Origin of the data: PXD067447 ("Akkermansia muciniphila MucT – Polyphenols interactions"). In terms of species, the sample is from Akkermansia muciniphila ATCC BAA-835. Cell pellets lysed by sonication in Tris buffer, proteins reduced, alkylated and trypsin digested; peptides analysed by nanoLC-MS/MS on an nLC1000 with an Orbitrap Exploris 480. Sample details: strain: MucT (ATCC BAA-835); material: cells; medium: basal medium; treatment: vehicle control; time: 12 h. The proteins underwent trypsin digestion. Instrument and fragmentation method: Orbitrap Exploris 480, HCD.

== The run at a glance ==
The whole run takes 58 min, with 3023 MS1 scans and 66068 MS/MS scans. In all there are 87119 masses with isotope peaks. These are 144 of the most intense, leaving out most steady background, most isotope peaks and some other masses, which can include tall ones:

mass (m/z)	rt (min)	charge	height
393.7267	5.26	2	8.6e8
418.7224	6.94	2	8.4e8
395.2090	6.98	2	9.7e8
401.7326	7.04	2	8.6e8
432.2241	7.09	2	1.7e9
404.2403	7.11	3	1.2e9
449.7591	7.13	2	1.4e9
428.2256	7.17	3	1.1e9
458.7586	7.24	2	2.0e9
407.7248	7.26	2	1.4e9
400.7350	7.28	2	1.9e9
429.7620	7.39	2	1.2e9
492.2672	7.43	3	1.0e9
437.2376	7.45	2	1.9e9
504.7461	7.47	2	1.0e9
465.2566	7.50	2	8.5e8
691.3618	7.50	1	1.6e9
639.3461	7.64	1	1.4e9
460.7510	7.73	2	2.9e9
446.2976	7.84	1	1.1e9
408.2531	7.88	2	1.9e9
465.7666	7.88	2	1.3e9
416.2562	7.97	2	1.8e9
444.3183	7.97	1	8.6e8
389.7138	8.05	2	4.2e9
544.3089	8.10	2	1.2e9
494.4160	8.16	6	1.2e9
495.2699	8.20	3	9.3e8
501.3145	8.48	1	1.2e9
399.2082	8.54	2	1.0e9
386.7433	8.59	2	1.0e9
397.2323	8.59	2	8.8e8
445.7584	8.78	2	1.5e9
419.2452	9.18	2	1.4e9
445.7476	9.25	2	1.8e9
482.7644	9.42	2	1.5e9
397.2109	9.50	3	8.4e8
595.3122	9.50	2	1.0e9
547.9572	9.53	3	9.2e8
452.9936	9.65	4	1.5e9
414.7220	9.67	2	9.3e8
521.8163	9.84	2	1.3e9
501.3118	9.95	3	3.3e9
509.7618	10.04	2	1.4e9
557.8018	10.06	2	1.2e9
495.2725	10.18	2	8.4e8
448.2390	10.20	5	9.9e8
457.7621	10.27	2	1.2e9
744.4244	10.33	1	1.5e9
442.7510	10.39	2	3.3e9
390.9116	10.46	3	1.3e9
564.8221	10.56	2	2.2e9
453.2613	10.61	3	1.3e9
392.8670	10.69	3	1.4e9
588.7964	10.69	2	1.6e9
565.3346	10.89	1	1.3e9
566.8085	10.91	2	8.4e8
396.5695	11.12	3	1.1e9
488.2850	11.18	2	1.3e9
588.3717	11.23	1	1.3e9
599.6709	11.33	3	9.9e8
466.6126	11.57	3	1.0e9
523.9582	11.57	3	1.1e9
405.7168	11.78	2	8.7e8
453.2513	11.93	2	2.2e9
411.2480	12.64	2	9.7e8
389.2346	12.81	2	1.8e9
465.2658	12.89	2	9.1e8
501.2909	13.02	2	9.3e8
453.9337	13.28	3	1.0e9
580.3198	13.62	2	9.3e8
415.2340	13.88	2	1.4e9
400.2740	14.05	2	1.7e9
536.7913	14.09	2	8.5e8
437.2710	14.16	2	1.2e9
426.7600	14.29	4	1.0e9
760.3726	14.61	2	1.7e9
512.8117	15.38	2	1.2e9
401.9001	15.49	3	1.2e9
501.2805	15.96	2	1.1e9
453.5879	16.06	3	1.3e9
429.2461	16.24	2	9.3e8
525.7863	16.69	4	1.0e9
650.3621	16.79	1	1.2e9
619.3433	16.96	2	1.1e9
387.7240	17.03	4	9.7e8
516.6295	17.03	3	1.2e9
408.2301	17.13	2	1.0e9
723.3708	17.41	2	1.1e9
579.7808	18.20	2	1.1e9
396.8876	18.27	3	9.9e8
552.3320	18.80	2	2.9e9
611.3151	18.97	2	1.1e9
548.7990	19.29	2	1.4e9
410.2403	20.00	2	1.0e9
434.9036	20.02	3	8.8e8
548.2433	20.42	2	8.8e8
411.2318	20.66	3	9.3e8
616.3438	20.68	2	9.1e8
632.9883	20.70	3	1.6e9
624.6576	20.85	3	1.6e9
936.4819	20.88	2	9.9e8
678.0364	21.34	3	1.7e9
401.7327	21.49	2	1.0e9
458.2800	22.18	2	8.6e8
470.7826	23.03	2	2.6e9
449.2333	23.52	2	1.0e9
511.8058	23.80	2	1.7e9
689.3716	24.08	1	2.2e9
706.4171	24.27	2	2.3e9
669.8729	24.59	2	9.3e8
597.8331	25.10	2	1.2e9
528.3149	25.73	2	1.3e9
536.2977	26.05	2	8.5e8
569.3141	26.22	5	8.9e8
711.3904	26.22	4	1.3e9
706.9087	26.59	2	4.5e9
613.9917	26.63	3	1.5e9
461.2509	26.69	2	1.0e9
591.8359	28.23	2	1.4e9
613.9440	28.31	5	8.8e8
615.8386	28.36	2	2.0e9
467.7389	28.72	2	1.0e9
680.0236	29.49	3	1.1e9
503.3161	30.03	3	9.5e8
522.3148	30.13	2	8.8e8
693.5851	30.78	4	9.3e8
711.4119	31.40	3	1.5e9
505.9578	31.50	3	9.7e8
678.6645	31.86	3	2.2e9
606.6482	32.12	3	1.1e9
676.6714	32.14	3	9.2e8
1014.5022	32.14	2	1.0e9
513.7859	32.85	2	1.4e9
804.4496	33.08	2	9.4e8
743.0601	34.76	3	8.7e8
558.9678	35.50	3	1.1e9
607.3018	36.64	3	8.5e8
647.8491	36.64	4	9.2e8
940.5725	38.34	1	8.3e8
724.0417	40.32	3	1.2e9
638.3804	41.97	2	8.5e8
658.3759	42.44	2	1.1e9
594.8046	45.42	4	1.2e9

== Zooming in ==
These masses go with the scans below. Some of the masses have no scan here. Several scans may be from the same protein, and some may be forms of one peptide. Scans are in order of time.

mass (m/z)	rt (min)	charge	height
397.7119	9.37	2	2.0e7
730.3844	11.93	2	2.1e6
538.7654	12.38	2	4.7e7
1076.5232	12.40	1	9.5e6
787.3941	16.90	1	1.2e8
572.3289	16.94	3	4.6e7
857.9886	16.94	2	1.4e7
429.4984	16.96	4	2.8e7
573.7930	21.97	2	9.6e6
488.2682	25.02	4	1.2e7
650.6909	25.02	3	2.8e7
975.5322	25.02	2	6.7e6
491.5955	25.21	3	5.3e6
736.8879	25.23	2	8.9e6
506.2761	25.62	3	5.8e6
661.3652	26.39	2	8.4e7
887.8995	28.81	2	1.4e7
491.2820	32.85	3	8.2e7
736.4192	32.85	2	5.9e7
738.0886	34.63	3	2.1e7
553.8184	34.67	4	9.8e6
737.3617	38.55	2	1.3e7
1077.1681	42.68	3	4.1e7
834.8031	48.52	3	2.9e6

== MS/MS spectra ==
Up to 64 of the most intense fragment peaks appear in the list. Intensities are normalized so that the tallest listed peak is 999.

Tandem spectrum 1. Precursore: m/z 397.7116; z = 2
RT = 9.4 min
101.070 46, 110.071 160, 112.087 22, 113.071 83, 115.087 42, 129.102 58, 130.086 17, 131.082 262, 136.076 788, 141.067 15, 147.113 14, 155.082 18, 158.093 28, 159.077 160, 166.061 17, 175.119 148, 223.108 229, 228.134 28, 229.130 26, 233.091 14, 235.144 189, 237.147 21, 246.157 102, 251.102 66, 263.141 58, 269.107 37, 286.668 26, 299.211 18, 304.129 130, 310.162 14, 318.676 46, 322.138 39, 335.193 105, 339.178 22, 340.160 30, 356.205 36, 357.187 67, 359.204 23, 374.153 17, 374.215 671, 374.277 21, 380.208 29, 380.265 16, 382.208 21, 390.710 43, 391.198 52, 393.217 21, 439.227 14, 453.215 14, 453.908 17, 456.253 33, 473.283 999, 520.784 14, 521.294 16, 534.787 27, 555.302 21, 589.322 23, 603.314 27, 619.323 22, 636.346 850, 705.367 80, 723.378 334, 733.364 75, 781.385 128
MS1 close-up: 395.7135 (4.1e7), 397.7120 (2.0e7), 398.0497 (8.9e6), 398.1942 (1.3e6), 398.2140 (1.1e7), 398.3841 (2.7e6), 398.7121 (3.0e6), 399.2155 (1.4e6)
Ion assignments:
473.283,y4
636.346,y5
136.076,Y immonium
374.215,y3
723.378,y6
131.082,a2
223.108,internal-SY-CO
235.144,internal-YV-CO
159.077,b2
175.119,y1
304.129,b3-H2O
246.157,y2
705.367,y6-H2O
357.187,y3-NH3
251.102,internal-SY
263.141,internal-YV
391.198,internal-YVQ
101.070,Q immonium
318.676,y5(2+)
322.138,b3
356.205,y3-H2O
456.253,y4-NH3
228.134,internal-VQ
158.093,y1-NH3
229.130,y2-NH3
112.087,R-NH3 immonium
619.323,y5-NH3
237.147,y4(2+)
141.067,b2-H2O
233.091,internal-SY-H2O
310.162,y5-NH3(2+)
Proposed peptide: ASYVQAR [99%]

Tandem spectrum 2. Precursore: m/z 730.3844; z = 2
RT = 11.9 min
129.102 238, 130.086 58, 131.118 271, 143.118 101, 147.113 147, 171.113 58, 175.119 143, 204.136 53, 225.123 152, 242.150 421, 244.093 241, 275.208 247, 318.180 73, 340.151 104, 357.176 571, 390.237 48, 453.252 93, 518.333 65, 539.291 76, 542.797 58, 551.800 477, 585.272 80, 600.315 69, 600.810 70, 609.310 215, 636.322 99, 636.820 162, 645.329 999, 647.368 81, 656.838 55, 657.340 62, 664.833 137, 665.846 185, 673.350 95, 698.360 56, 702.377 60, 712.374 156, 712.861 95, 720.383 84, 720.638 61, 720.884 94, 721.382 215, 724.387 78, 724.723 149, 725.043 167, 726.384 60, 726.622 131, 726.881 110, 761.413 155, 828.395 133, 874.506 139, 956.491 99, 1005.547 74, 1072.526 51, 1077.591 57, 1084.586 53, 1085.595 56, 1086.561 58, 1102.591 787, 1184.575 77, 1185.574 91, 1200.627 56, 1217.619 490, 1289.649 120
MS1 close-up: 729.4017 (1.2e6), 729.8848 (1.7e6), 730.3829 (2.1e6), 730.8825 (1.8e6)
Ion assignments:
1102.591,y9
357.176,b3
1217.619,y10
551.800,y9(2+)
242.150,b2
275.208,y2
244.093,internal-QD
129.102,y1-H2O
609.310,y10(2+)
721.382,prec-NH3(2+)
761.413,y6
225.123,b2-NH3
147.113,y1
874.506,y7
664.833,y11-NH3(2+)
340.151,b3-NH3
673.350,y11(2+)
720.884,prec-H2O(2+)
1185.574,b10 iso1
647.368,y5
585.272,b5
1184.575,b10
1005.547,y8
600.810,y10-NH3(2+)
600.315,y10-H2O(2+)
518.333,y4
657.340,b11(2+) iso1
130.086,y1-NH3
542.797,y9-H2O(2+)
698.360,b6
1085.595,y9-H2O iso1
656.838,b11(2+)
1084.586,y9-H2O
390.237,y3
Proposed peptide: LQDPMLNEKDKK picked at isotope +1 [90%]

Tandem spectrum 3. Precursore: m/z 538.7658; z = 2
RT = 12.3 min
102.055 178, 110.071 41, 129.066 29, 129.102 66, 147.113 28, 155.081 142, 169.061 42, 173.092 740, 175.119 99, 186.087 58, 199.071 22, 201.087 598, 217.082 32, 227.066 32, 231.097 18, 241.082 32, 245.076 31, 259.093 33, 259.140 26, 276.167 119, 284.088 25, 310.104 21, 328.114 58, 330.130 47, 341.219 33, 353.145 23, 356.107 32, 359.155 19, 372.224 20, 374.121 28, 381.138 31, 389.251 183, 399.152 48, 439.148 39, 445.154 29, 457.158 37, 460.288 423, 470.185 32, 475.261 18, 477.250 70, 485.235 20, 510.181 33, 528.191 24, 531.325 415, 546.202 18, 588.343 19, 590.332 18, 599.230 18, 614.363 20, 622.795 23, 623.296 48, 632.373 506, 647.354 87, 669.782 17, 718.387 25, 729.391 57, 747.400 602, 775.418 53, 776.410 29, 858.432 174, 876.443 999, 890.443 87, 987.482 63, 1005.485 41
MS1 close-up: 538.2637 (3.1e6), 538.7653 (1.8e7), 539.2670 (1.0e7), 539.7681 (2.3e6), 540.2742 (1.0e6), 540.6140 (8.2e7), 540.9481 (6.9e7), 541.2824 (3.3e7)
Ion assignments:
876.443,y8
173.092,a2
747.400,y7
201.087,b2
632.373,y6
460.288,y4
531.325,y5
389.251,y3
102.055,E immonium
858.432,y8-H2O
276.167,y2
175.119,y1
987.482,y9-H2O
729.391,y7-H2O
330.130,b3
1005.485,y9
259.093,internal-EE
227.066,internal-ED-H2O
356.107,internal-EED-H2O
217.082,internal-DT
241.082,internal-EE-H2O
245.076,internal-ED
445.154,b4
374.121,internal-EED
259.140,y2-NH3
528.191,b5-H2O
199.071,internal-DT-H2O
614.363,y6-H2O
372.224,y3-NH3
359.155,internal-DTAA
231.097,internal-EE-CO
546.202,b5
599.230,b6-H2O
Proposed peptide: AEEDTAALTR [99%]

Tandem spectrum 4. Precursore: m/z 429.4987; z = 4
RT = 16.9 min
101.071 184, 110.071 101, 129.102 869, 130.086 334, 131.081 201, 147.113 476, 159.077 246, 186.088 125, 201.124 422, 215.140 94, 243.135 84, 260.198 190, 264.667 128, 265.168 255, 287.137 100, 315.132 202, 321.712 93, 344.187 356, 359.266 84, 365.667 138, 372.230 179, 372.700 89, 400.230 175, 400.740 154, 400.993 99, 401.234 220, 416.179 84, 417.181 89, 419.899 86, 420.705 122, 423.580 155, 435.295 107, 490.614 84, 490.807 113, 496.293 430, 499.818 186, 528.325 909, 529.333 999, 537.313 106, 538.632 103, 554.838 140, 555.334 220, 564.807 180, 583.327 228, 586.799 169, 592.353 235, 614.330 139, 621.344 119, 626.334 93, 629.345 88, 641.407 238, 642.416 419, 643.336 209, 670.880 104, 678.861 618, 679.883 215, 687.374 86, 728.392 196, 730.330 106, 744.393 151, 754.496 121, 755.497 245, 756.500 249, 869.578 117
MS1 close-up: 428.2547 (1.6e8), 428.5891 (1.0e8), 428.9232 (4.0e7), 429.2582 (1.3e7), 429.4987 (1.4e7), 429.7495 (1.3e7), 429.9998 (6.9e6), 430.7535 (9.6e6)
Ion assignments:
129.102,y1-H2O
678.861,b12(2+)
147.113,y1
496.293,y13(3+)
201.124,a2
130.086,y1-NH3
679.883,y12(2+)
643.336,b11(2+)
728.392,b13(2+)
260.198,y2
586.799,b10(2+)
400.740,y14(4+)
420.705,b7-H2O(2+)
670.880,y12-H2O(2+)
400.993,y14(4+) iso1
359.266,y3
Proposed peptide: DIKKEEDRASLAVIK [99%]
Apparently also in the isolation window: TGQEIILPQRK (3+), giving b2 159.077, b3 287.137, b4 416.179, y4 528.325, y5 641.407, y6 754.496

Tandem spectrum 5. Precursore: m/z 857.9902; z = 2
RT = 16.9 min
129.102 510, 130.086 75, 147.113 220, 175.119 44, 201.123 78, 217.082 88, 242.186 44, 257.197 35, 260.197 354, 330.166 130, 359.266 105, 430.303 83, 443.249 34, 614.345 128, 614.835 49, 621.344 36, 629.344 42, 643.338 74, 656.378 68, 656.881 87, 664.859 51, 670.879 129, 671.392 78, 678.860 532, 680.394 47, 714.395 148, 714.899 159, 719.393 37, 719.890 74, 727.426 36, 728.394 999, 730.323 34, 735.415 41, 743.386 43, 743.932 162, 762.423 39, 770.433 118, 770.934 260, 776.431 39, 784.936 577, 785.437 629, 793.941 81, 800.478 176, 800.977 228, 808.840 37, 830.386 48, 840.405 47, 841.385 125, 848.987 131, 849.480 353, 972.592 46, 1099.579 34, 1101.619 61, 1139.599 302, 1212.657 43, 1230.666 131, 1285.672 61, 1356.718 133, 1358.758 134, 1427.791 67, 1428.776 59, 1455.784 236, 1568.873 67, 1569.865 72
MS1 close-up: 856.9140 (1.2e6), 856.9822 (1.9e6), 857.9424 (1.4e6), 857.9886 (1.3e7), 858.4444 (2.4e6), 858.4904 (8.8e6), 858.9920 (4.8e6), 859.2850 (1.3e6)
The same neutral mass as scan 4, in a different charge state and at about the same time. The peaks in common include scan 4's b11(2+), b12(2+), b13(2+), y1, y2 and y3.
Ion assignments:
728.394,b13(2+)
785.437,b14(2+) iso1
784.936,b14(2+)
678.860,b12(2+)
129.102,y1-H2O
260.197,y2
849.480,prec-NH3(2+)
1455.784,b13
800.977,y14(2+) iso1
147.113,y1
800.478,y14(2+)
743.932,y13(2+)
1358.758,y12
1356.718,b12
1230.666,y11
848.987,prec-H2O(2+)
670.879,y12-H2O(2+)
614.345,b5
841.385,b7-NH3
359.266,y3
430.303,y4
201.123,a2
130.086,y1-NH3
643.338,b11(2+)
719.890,b13-NH3(2+)
1569.865,b14 iso1
1568.873,b14
1427.791,a13
1285.672,b11
1101.619,y10
840.405,b7-H2O
972.592,y9
242.186,y2-H2O
1212.657,y11-H2O
743.386,b6
735.415,y13-NH3(2+)
776.431,b14-NH3(2+)
719.393,b13-H2O(2+)
257.197,internal-KK
Proposed peptide: DIKKEEDRASLAVIK [99%]

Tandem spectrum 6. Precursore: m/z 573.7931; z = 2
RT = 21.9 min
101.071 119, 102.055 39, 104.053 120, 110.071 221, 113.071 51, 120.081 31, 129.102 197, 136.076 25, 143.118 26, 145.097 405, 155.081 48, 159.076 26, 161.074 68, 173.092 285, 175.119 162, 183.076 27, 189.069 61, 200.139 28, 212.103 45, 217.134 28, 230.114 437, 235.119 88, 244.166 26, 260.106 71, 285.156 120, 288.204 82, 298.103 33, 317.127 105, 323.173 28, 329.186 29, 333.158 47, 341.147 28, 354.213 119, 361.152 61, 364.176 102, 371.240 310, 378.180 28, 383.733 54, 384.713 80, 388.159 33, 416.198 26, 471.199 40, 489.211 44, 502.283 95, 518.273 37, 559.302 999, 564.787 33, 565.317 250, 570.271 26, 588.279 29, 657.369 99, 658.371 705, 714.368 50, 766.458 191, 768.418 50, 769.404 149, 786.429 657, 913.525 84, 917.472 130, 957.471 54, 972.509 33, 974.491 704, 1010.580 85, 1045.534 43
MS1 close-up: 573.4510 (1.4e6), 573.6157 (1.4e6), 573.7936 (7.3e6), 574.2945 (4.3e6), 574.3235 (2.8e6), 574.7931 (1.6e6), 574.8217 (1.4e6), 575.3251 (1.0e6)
Ion assignments:
559.302,y5
658.371,y6
974.491,y9
786.429,y7
230.114,b3
145.097,a2
371.240,y3
173.092,b2
175.119,y1
769.404,y7-NH3
917.472,y8
104.053,M immonium
285.156,internal-QVG
354.213,y3-NH3
101.071,Q immonium
317.127,internal-GMQ
502.283,y4
260.106,internal-MQ
161.074,internal-GM-CO
189.069,internal-GM
361.152,b4
957.471,y9-NH3
155.081,b2-H2O
333.158,a4
212.103,b3-H2O
489.211,b5
1045.534,y10
471.199,b5-H2O
564.787,prec-H2O(2+)
588.279,b6
570.271,b6-H2O
416.198,internal-GMQV
Proposed peptide: TAGMQVGMPVR [99%]

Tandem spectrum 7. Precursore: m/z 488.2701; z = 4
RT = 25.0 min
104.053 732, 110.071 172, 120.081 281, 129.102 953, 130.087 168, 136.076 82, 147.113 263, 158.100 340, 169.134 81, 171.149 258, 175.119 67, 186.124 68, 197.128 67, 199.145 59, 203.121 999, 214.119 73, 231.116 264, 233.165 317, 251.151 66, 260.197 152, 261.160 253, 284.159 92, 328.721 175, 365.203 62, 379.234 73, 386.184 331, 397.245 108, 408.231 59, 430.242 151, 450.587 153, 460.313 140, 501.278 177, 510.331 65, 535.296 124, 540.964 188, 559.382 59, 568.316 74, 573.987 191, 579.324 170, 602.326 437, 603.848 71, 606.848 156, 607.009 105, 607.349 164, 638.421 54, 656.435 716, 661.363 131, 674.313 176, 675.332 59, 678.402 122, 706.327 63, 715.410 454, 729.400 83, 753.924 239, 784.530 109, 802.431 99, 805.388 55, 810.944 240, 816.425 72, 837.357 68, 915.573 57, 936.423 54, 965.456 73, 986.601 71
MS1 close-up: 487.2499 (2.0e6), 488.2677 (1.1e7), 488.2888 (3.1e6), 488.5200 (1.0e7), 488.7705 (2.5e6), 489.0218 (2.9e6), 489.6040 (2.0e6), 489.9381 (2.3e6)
Ion assignments:
203.121,a2
129.102,y1-H2O
104.053,M immonium
656.435,y6
231.116,b2
147.113,y1
171.149,internal-VV-CO
810.944,y15(2+)
753.924,y14(2+)
573.987,y16(3+)
540.964,y15(3+)
328.721,y6(2+)
130.087,y1-NH3
607.349,y17(3+) iso1
260.197,y2
460.313,y4
661.363,y12(2+)
784.530,y7
397.245,internal-PVSI
607.009,y17(3+)
802.431,y15-NH3(2+)
284.159,internal-PVS
136.076,Y immonium
169.134,internal-PV-CO
214.119,internal-VN
986.601,y9
603.848,y11(2+)
186.124,internal-GK
197.128,internal-PV
510.331,internal-PVSIL
199.145,internal-VV
559.382,y5
915.573,y8
638.421,y6-H2O
Proposed peptide: MVVNGKDGYAMKPVSILK [99%]
Apparently also in the isolation window: FLITAGPTR (2+), giving y1 175.119, b2 261.160, y4 430.242, y5 501.278, y6 602.326, y7 715.410

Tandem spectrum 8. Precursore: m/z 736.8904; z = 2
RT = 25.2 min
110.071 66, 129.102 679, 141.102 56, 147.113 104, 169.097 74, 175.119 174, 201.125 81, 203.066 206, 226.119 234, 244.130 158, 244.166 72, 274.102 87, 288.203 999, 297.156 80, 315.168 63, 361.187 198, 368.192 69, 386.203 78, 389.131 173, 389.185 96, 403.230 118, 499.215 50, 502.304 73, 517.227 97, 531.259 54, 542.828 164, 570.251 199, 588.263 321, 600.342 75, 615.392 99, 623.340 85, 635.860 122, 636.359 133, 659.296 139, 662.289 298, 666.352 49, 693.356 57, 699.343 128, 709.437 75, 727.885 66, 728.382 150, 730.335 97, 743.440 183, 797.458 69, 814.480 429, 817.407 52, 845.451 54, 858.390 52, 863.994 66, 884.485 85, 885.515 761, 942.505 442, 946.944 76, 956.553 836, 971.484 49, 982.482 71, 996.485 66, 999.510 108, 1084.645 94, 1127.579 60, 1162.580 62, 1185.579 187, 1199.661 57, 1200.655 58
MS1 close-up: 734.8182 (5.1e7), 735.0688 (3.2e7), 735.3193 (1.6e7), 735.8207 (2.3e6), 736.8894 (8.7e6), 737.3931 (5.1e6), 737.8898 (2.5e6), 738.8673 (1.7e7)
Ion assignments:
288.203,y2
956.553,y9
885.515,y8
814.480,y7
588.263,b6
203.066,b2
570.251,b6-H2O
1185.579,b12
743.440,y6
175.119,y1
389.131,b4
542.828,y10(2+)
244.130,internal-DK
728.382,prec-NH3(2+)
659.296,b7
636.359,y12(2+) iso1
635.860,y12(2+)
403.230,y3
730.335,b8
517.227,b5
1084.645,y10
274.102,b3
386.203,y3-NH3
600.342,y11(2+)
502.304,y4
797.458,y7-NH3
727.885,prec-H2O(2+)
315.168,internal-ADK
1200.655,y11 iso1
1199.661,y11
858.390,b9
499.215,b5-H2O
971.484,b10
Proposed peptide: SDADKAAAQLVDIR [99%]

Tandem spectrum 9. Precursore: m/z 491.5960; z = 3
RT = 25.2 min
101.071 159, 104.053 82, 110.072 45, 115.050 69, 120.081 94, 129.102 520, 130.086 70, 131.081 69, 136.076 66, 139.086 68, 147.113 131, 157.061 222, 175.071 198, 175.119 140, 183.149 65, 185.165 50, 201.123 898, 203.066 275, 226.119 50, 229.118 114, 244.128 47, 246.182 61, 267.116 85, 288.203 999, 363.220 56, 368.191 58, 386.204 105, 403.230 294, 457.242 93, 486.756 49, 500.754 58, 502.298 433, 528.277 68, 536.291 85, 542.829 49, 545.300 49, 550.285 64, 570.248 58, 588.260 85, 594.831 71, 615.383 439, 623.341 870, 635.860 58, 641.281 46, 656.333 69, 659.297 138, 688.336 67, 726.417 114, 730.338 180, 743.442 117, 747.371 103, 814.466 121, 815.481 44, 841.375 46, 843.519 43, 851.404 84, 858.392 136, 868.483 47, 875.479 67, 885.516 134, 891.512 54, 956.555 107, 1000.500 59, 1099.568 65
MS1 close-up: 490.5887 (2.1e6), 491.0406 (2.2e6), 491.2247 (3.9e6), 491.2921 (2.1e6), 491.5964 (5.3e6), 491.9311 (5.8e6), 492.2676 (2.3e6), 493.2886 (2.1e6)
Same neutral mass as scan 8, at another charge and at about the same time. Recurring here: scan 8's y2, y3, y4, y6, y8, y9, y10(2+) and y12(2+).
Ion assignments:
288.203,y2
201.123,internal-DI-CO
615.383,y5
502.298,y4
403.230,y3
203.066,b2
175.071,a2
730.338,b8
101.071,Q immonium
175.119,y1
659.297,b7
858.392,b9
885.516,y8
743.442,y6
726.417,y6-NH3
229.118,internal-DI
956.555,y9
386.204,y3-NH3
588.260,b6
570.248,b6-H2O
635.860,y12(2+)
363.220,y6-H2O(2+)
542.829,y10(2+)
868.483,y8-NH3
244.128,internal-DK
841.375,b9-NH3
Proposed peptide: SDADKAAAQLVDIR [99%]

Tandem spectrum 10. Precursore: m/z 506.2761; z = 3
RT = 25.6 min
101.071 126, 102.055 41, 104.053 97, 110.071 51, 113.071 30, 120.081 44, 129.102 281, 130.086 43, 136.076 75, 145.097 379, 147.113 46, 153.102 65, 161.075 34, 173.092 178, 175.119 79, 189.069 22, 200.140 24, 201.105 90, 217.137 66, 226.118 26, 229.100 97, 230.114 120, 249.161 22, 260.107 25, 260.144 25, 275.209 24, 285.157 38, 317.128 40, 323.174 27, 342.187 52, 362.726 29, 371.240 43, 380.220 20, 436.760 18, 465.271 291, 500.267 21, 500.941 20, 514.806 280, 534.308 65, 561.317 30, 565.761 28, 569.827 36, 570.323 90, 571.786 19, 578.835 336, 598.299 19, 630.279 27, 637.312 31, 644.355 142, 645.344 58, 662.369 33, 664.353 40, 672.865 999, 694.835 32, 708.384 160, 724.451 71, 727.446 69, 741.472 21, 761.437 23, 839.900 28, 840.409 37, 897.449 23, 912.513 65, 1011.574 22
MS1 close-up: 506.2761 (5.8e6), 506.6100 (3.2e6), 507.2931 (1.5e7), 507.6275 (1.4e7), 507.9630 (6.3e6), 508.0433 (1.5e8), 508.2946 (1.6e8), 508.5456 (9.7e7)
Relative to scan 6, this peptide measures about 370.23 Da heavier. Recurring here: scan 6's b2, b3 and y1. Moved by the same mass: that scan's y3 to 741.472 (y6 here).
Ion assignments:
672.865,y12(2+)
145.097,a2
578.835,y10(2+)
465.271,y8(2+)
514.806,y9(2+)
173.092,b2
708.384,y13(2+)
644.355,y11(2+)
101.071,Q immonium
230.114,b3
229.100,internal-MP
104.053,M immonium
570.323,y10-NH3(2+)
201.105,internal-MP-CO
175.119,y1
724.451,y6-NH3
912.513,y8-NH3
371.240,y6(2+)
664.353,y12-NH3(2+)
317.128,internal-GMQ
285.157,internal-QVG
569.827,y10-H2O(2+)
161.075,internal-GM-CO
362.726,y6-NH3(2+)
260.107,internal-MQ
1011.574,y9-NH3
189.069,internal-GM
741.472,y6
500.267,prec-H2O(3+)
436.760,y7(2+)
Proposed peptide: TAGMQVGMPVRLTR [99%]

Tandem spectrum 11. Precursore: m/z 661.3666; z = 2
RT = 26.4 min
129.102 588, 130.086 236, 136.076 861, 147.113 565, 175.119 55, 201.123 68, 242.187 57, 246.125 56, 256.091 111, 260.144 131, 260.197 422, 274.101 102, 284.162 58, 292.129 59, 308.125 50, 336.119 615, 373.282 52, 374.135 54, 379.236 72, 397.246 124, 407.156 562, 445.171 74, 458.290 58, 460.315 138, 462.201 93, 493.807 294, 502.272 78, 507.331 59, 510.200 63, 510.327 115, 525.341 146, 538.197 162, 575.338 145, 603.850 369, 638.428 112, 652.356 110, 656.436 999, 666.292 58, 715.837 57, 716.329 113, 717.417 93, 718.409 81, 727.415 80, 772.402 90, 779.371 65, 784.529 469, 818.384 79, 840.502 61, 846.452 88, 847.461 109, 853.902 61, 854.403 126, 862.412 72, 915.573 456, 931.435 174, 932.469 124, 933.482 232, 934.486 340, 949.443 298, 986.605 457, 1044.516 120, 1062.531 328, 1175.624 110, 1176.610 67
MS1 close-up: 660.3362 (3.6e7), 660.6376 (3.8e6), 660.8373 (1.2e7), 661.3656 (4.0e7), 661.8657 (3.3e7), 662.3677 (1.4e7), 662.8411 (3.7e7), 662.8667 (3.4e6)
Against scan 7, the neutral mass is about 628.33 Da lighter. Shared peaks include scan 7's y1, y2, y4, y6, y7, y8, y9 and y11(2+).
Ion assignments:
656.436,y6
136.076,Y immonium
336.119,b3
129.102,y1-H2O
147.113,y1
407.156,b4
784.529,y7
986.605,y9
915.573,y8
260.197,y2
603.850,y11(2+)
1062.531,b10
949.443,b9
493.807,y9(2+)
130.086,y1-NH3
931.435,b9-H2O
538.197,b5
575.338,y10(2+)
460.315,y4
260.144,internal-MK
397.246,internal-PVSI
1044.516,b10-H2O
510.327,internal-PVSIL
638.428,y6-H2O
1175.624,b11
652.356,prec-H2O(2+)
862.412,b8
201.123,internal-SI
510.200,a5
292.129,internal-GYA
284.162,internal-PVS
458.290,y8(2+)
666.292,b6
242.187,y2-H2O
373.282,y3
308.125,a3
Proposed peptide: DGYAMKPVSILK [99%]

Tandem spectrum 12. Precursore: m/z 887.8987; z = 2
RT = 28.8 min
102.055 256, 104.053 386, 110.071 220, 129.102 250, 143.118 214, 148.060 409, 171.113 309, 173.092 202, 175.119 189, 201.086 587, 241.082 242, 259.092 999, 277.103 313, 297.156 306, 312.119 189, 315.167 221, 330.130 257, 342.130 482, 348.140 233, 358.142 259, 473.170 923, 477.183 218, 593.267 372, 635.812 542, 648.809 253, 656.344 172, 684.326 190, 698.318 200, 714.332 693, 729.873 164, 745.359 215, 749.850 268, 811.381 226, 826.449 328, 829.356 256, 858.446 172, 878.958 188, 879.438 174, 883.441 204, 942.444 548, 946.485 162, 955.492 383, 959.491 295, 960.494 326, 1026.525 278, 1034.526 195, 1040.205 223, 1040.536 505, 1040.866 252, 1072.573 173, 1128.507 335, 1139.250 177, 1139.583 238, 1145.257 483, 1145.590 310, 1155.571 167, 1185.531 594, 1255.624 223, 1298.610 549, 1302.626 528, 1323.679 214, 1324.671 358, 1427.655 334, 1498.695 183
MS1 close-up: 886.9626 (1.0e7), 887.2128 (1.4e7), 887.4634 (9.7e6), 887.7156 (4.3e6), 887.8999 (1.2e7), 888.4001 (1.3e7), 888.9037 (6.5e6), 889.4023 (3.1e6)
Ion assignments:
259.092,y2-H2O
473.170,b4
714.332,b13(2+)
1185.531,b11
201.086,internal-EA
1298.610,b12
942.444,b8
1302.626,y12
342.130,internal-PED
148.060,y1
104.053,M immonium
593.267,b11(2+)
1128.507,b10
1427.655,b13
277.103,y2
749.850,b14(2+)
358.142,b3
330.130,y3-H2O
829.356,b7
102.055,E immonium
348.140,y3
477.183,y4
173.092,internal-EA-CO
698.318,b6
1498.695,b14
656.344,internal-PKMIGE
Proposed peptide: MPEDPKMIGEGIEAEE [99%]
Apparently also in the isolation window: IGGSIGTVTLHNDIVDSQKVADHNITINEAQQR (4+), giving b2 171.113, y1 175.119, b4 315.167, y6 745.359, y7 858.446, y8 959.491, y9 1072.573, y11 1323.679

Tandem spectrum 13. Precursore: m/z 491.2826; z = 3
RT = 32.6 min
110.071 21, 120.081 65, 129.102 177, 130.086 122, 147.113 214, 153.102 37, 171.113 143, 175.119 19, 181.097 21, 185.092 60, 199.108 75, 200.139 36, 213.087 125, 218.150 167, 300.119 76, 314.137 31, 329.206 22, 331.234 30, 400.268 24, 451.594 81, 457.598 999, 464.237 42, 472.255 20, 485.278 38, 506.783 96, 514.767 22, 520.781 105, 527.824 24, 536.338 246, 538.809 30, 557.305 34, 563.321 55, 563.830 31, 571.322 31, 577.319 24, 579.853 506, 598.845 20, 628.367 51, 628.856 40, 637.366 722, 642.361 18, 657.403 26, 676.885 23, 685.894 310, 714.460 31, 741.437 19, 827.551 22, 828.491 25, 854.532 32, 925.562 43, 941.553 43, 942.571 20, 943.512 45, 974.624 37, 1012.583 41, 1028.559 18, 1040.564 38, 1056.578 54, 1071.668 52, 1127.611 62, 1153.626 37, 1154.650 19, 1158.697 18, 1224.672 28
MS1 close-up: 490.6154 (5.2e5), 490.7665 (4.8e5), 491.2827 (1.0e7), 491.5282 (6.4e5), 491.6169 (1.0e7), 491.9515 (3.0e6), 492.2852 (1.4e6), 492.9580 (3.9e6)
Ion assignments:
457.598,y12(3+)
637.366,y11(2+)
579.853,y10(2+)
685.894,y12(2+)
536.338,y9(2+)
147.113,y1
129.102,y1-H2O
218.150,y2
171.113,a2
213.087,internal-PD
130.086,y1-NH3
300.119,internal-PDS
199.108,b2
120.081,F immonium
185.092,internal-SP
1071.668,y9
628.367,y11-H2O(2+)
628.856,y11-NH3(2+)
485.278,prec-H2O(3+)
974.624,y8
200.139,y2-H2O
714.460,y6
314.137,b3
331.234,y3
527.824,y9-NH3(2+)
676.885,y12-H2O(2+)
827.551,y7
514.767,b9(2+)
181.097,b2-H2O
741.437,internal-PFIRNL
1158.697,y10
Proposed peptide: TPDSPFIRNLLAK [99%]

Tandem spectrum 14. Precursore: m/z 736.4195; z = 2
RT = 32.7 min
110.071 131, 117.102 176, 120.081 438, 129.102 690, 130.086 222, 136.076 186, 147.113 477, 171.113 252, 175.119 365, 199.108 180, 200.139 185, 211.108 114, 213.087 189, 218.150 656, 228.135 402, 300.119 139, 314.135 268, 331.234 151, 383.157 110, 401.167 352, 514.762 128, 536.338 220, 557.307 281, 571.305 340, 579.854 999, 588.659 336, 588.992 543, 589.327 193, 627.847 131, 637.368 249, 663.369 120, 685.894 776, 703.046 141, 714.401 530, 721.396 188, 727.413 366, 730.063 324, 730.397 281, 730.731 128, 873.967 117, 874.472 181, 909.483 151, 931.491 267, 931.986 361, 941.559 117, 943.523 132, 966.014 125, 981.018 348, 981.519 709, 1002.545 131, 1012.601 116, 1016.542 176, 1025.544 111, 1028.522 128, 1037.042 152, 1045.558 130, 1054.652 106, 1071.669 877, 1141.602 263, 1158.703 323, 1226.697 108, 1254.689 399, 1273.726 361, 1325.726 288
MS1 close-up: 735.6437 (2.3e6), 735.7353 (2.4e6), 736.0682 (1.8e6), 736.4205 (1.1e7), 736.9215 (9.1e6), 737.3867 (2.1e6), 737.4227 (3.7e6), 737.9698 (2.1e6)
The same neutral mass as scan 13, at another charge and at about the same time. The peaks in common include scan 13's y2, y3, y9, y9(2+), y10, y10(2+), y11(2+) and y12(2+).
Ion assignments:
579.854,y10(2+)
1071.669,y9
685.894,y12(2+)
129.102,y1-H2O
218.150,y2
147.113,y1
120.081,F immonium
228.135,internal-NL
1254.689,b11
727.413,prec-H2O(2+)
1273.726,y11
401.167,b4
571.305,b10(2+)
1158.703,y10
1325.726,b12
314.135,b3
1141.602,b10
171.113,a2
637.368,y11(2+)
130.086,y1-NH3
536.338,y9(2+)
213.087,internal-PD
200.139,y2-H2O
199.108,b2
331.234,y3
300.119,internal-PDS
627.847,b11(2+)
514.762,b9(2+)
1028.522,b9
663.369,b12(2+)
383.157,b4-H2O
1226.697,a11
1054.652,y9-NH3
Proposed peptide: TPDSPFIRNLLAK [99%]

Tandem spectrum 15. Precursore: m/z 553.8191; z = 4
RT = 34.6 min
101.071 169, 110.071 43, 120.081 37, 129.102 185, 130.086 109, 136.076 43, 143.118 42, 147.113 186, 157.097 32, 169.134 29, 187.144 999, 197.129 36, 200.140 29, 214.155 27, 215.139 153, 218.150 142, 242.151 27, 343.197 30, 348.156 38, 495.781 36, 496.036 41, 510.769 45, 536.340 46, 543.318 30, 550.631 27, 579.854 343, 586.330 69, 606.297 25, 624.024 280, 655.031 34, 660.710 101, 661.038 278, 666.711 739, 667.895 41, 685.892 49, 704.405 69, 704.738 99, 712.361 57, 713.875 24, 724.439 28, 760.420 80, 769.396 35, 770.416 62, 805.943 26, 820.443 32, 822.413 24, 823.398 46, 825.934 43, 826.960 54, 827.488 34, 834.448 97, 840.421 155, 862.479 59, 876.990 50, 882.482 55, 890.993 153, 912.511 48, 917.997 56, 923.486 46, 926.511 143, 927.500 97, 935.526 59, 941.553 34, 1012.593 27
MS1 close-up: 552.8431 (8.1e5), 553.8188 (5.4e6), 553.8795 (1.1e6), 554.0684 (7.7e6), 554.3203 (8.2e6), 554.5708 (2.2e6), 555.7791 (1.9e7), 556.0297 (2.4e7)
Relative to scan 13, the neutral mass is about 740.42 Da heavier. The peaks in common include that scan's y1, y2, y9(2+), y10(2+) and y12(2+). Moved by the same mass, divided by the ion's charge: scan 13's y12(3+) to 704.405 (y18(3+) here).
Ion assignments:
187.144,a2
666.711,y17(3+)
579.854,y10(2+)
624.024,y16(3+)
147.113,y1
129.102,y1-H2O
101.071,Q immonium
215.139,b2
218.150,y2
130.086,y1-NH3
704.738,y18(3+) iso1
586.330,y15(3+)
704.405,y18(3+)
935.526,y16(2+)
685.892,y12(2+)
536.340,y9(2+)
120.081,F immonium
197.129,b2-H2O
543.318,y14(3+)
343.197,b3
200.140,y2-H2O
214.155,internal-LQ-CO
242.151,internal-LQ
Proposed peptide: TLQLERTPDSPFIRNLLAK [99%]

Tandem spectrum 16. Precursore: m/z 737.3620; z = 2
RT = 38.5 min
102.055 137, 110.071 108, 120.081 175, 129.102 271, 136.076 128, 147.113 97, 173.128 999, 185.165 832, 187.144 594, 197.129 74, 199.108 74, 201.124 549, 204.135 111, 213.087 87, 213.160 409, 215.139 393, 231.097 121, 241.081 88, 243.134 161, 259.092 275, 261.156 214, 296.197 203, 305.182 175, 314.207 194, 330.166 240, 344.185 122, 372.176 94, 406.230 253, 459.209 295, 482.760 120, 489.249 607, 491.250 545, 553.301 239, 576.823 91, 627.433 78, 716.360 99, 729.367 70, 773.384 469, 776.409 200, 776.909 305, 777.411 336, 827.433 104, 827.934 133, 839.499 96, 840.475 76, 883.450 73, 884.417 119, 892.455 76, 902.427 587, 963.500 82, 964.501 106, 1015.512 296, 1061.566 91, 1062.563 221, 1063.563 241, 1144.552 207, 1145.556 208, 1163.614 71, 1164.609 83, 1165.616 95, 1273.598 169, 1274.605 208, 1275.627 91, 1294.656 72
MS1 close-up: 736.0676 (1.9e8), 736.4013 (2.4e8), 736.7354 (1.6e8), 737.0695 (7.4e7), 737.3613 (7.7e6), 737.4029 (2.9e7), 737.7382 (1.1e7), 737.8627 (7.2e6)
Ion assignments:
173.128,a2
902.427,y8
201.124,b2
773.384,y7
1015.512,y9
459.209,b4
129.102,y1-H2O
406.230,y4
330.166,b3
553.301,y5
1145.556,y10 iso1
1274.605,y11 iso1
1144.552,y10
305.182,y3
120.081,F immonium
1273.598,y11
102.055,E immonium
136.076,Y immonium
884.417,y8-H2O
204.135,y2
716.360,y6
147.113,y1
372.176,internal-LEE
Proposed peptide: SLEEIEGYFTTGK [99%]

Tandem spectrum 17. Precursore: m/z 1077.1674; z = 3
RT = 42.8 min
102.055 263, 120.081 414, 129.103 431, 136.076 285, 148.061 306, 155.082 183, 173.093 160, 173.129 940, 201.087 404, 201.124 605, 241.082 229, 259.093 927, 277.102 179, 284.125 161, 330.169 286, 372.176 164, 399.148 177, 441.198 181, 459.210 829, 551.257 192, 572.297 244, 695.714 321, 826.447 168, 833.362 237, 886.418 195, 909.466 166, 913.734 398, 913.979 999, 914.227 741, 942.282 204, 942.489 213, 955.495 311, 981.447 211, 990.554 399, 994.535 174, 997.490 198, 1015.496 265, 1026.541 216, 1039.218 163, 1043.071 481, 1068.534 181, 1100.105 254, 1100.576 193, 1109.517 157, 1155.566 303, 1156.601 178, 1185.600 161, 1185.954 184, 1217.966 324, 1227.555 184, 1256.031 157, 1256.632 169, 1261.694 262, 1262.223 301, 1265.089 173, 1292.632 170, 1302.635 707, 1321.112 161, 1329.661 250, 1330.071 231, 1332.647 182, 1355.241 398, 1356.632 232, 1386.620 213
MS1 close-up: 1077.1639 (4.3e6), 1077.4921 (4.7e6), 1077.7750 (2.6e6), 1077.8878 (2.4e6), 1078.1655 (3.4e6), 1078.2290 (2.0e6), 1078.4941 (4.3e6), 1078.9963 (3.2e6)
Against scan 12, this peptide measures about 1454.70 Da heavier. Shared peaks include that scan's y1, y2 and y12.
Ion assignments:
173.129,a2
259.093,y2-H2O
459.210,b4
1302.635,y12
201.124,b2
120.081,F immonium
148.061,y1
330.169,b3
136.076,Y immonium
102.055,E immonium
572.297,b5
833.362,y8
1227.555,y22-H2O(2+)
441.198,b4-H2O
277.102,y2
1265.089,y23(2+)
372.176,internal-LEE
1321.112,y24-NH3(2+)
Proposed peptide: SLEEIEGYFTTGKMPEDPKMIGEGIEAEE [90%]

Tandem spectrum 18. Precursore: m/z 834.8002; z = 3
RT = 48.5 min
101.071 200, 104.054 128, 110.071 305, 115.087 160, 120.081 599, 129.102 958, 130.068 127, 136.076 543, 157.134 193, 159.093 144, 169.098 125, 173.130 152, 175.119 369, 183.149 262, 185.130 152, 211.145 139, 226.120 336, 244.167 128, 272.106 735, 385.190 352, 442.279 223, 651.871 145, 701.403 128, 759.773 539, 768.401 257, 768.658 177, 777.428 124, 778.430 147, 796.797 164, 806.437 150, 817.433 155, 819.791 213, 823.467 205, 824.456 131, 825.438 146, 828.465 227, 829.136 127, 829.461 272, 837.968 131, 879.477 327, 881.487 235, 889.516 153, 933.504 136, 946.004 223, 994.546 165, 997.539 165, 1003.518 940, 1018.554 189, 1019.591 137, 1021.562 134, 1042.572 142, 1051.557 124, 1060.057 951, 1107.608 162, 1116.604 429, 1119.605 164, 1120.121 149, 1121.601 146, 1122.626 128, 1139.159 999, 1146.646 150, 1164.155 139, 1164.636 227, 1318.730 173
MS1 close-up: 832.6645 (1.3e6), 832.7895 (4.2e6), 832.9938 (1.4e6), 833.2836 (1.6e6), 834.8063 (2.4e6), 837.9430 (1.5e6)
Ion assignments:
136.076,Y immonium
175.119,y1
829.461,y14(2+)
828.465,prec-H2O(3+)
101.071,Q immonium
778.430,b15(2+)
651.871,y11(2+)
1042.572,y18-NH3(2+)
1164.155,b21(2+)
244.167,a3
Proposed peptide: TAVESSLRLLESVLGYRQQPVR picked at isotope +1 [35%]

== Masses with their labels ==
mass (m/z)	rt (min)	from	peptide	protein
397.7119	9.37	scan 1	ASYVQAR	Uncharacterized protein (B2UMT5)
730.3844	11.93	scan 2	LQDPMLNEKDKK picked at isotope +1	Outer membrane chaperone Skp (OmpH) (B2UND1)
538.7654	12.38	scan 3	AEEDTAALTR	Uncharacterized protein (B2UMT5)
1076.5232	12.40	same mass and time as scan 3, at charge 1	AEEDTAALTR	Uncharacterized protein (B2UMT5)
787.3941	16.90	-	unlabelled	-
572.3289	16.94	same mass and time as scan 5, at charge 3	DIKKEEDRASLAVIK	General substrate transporter (B2UNE5)
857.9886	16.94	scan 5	DIKKEEDRASLAVIK	General substrate transporter (B2UNE5)
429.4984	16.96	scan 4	DIKKEEDRASLAVIK	General substrate transporter (B2UNE5)
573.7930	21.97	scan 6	TAGMQVGMPVR	Uncharacterized protein (B2UMT5)
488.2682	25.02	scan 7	MVVNGKDGYAMKPVSILK	General substrate transporter (B2UNE5)
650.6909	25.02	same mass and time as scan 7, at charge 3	MVVNGKDGYAMKPVSILK	General substrate transporter (B2UNE5)
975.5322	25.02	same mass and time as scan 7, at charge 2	MVVNGKDGYAMKPVSILK	General substrate transporter (B2UNE5)
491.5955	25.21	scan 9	SDADKAAAQLVDIR	Uncharacterized protein (B2UMT5)
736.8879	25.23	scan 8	SDADKAAAQLVDIR	Uncharacterized protein (B2UMT5)
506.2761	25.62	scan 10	TAGMQVGMPVRLTR	Uncharacterized protein (B2UMT5)
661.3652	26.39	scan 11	DGYAMKPVSILK	General substrate transporter (B2UNE5)
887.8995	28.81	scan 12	MPEDPKMIGEGIEAEE	General substrate transporter (B2UNE5)
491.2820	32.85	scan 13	TPDSPFIRNLLAK	General substrate transporter (B2UNE5)
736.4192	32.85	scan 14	TPDSPFIRNLLAK	General substrate transporter (B2UNE5)
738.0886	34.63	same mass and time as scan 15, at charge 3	TLQLERTPDSPFIRNLLAK	General substrate transporter (B2UNE5)
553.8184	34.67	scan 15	TLQLERTPDSPFIRNLLAK	General substrate transporter (B2UNE5)
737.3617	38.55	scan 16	SLEEIEGYFTTGK	General substrate transporter (B2UNE5)
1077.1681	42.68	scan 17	SLEEIEGYFTTGKMPEDPKMIGEGIEAEE	General substrate transporter (B2UNE5)
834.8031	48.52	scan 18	TAVESSLRLLESVLGYRQQPVR picked at isotope +1 (only a guess)	Uncharacterized protein (B2UMT5), if the peptide is right

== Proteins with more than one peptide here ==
- Scans 1, 3, 6, 8, 9 and 10: 5 peptides of Uncharacterized protein (Amuc_0299, B2UMT5). These scans cover residues 25-34, 48-68 and 179-192 of its 236 residues. Scan 18 may belong here too.
- Scans 4, 5, 7, 11, 12, 13, 14, 15, 16 and 17: 8 peptides of General substrate transporter (Amuc_0419, B2UNE5). These scans cover residues 409-427, 478-492, 501-518 and 625-653 of its 653 residues.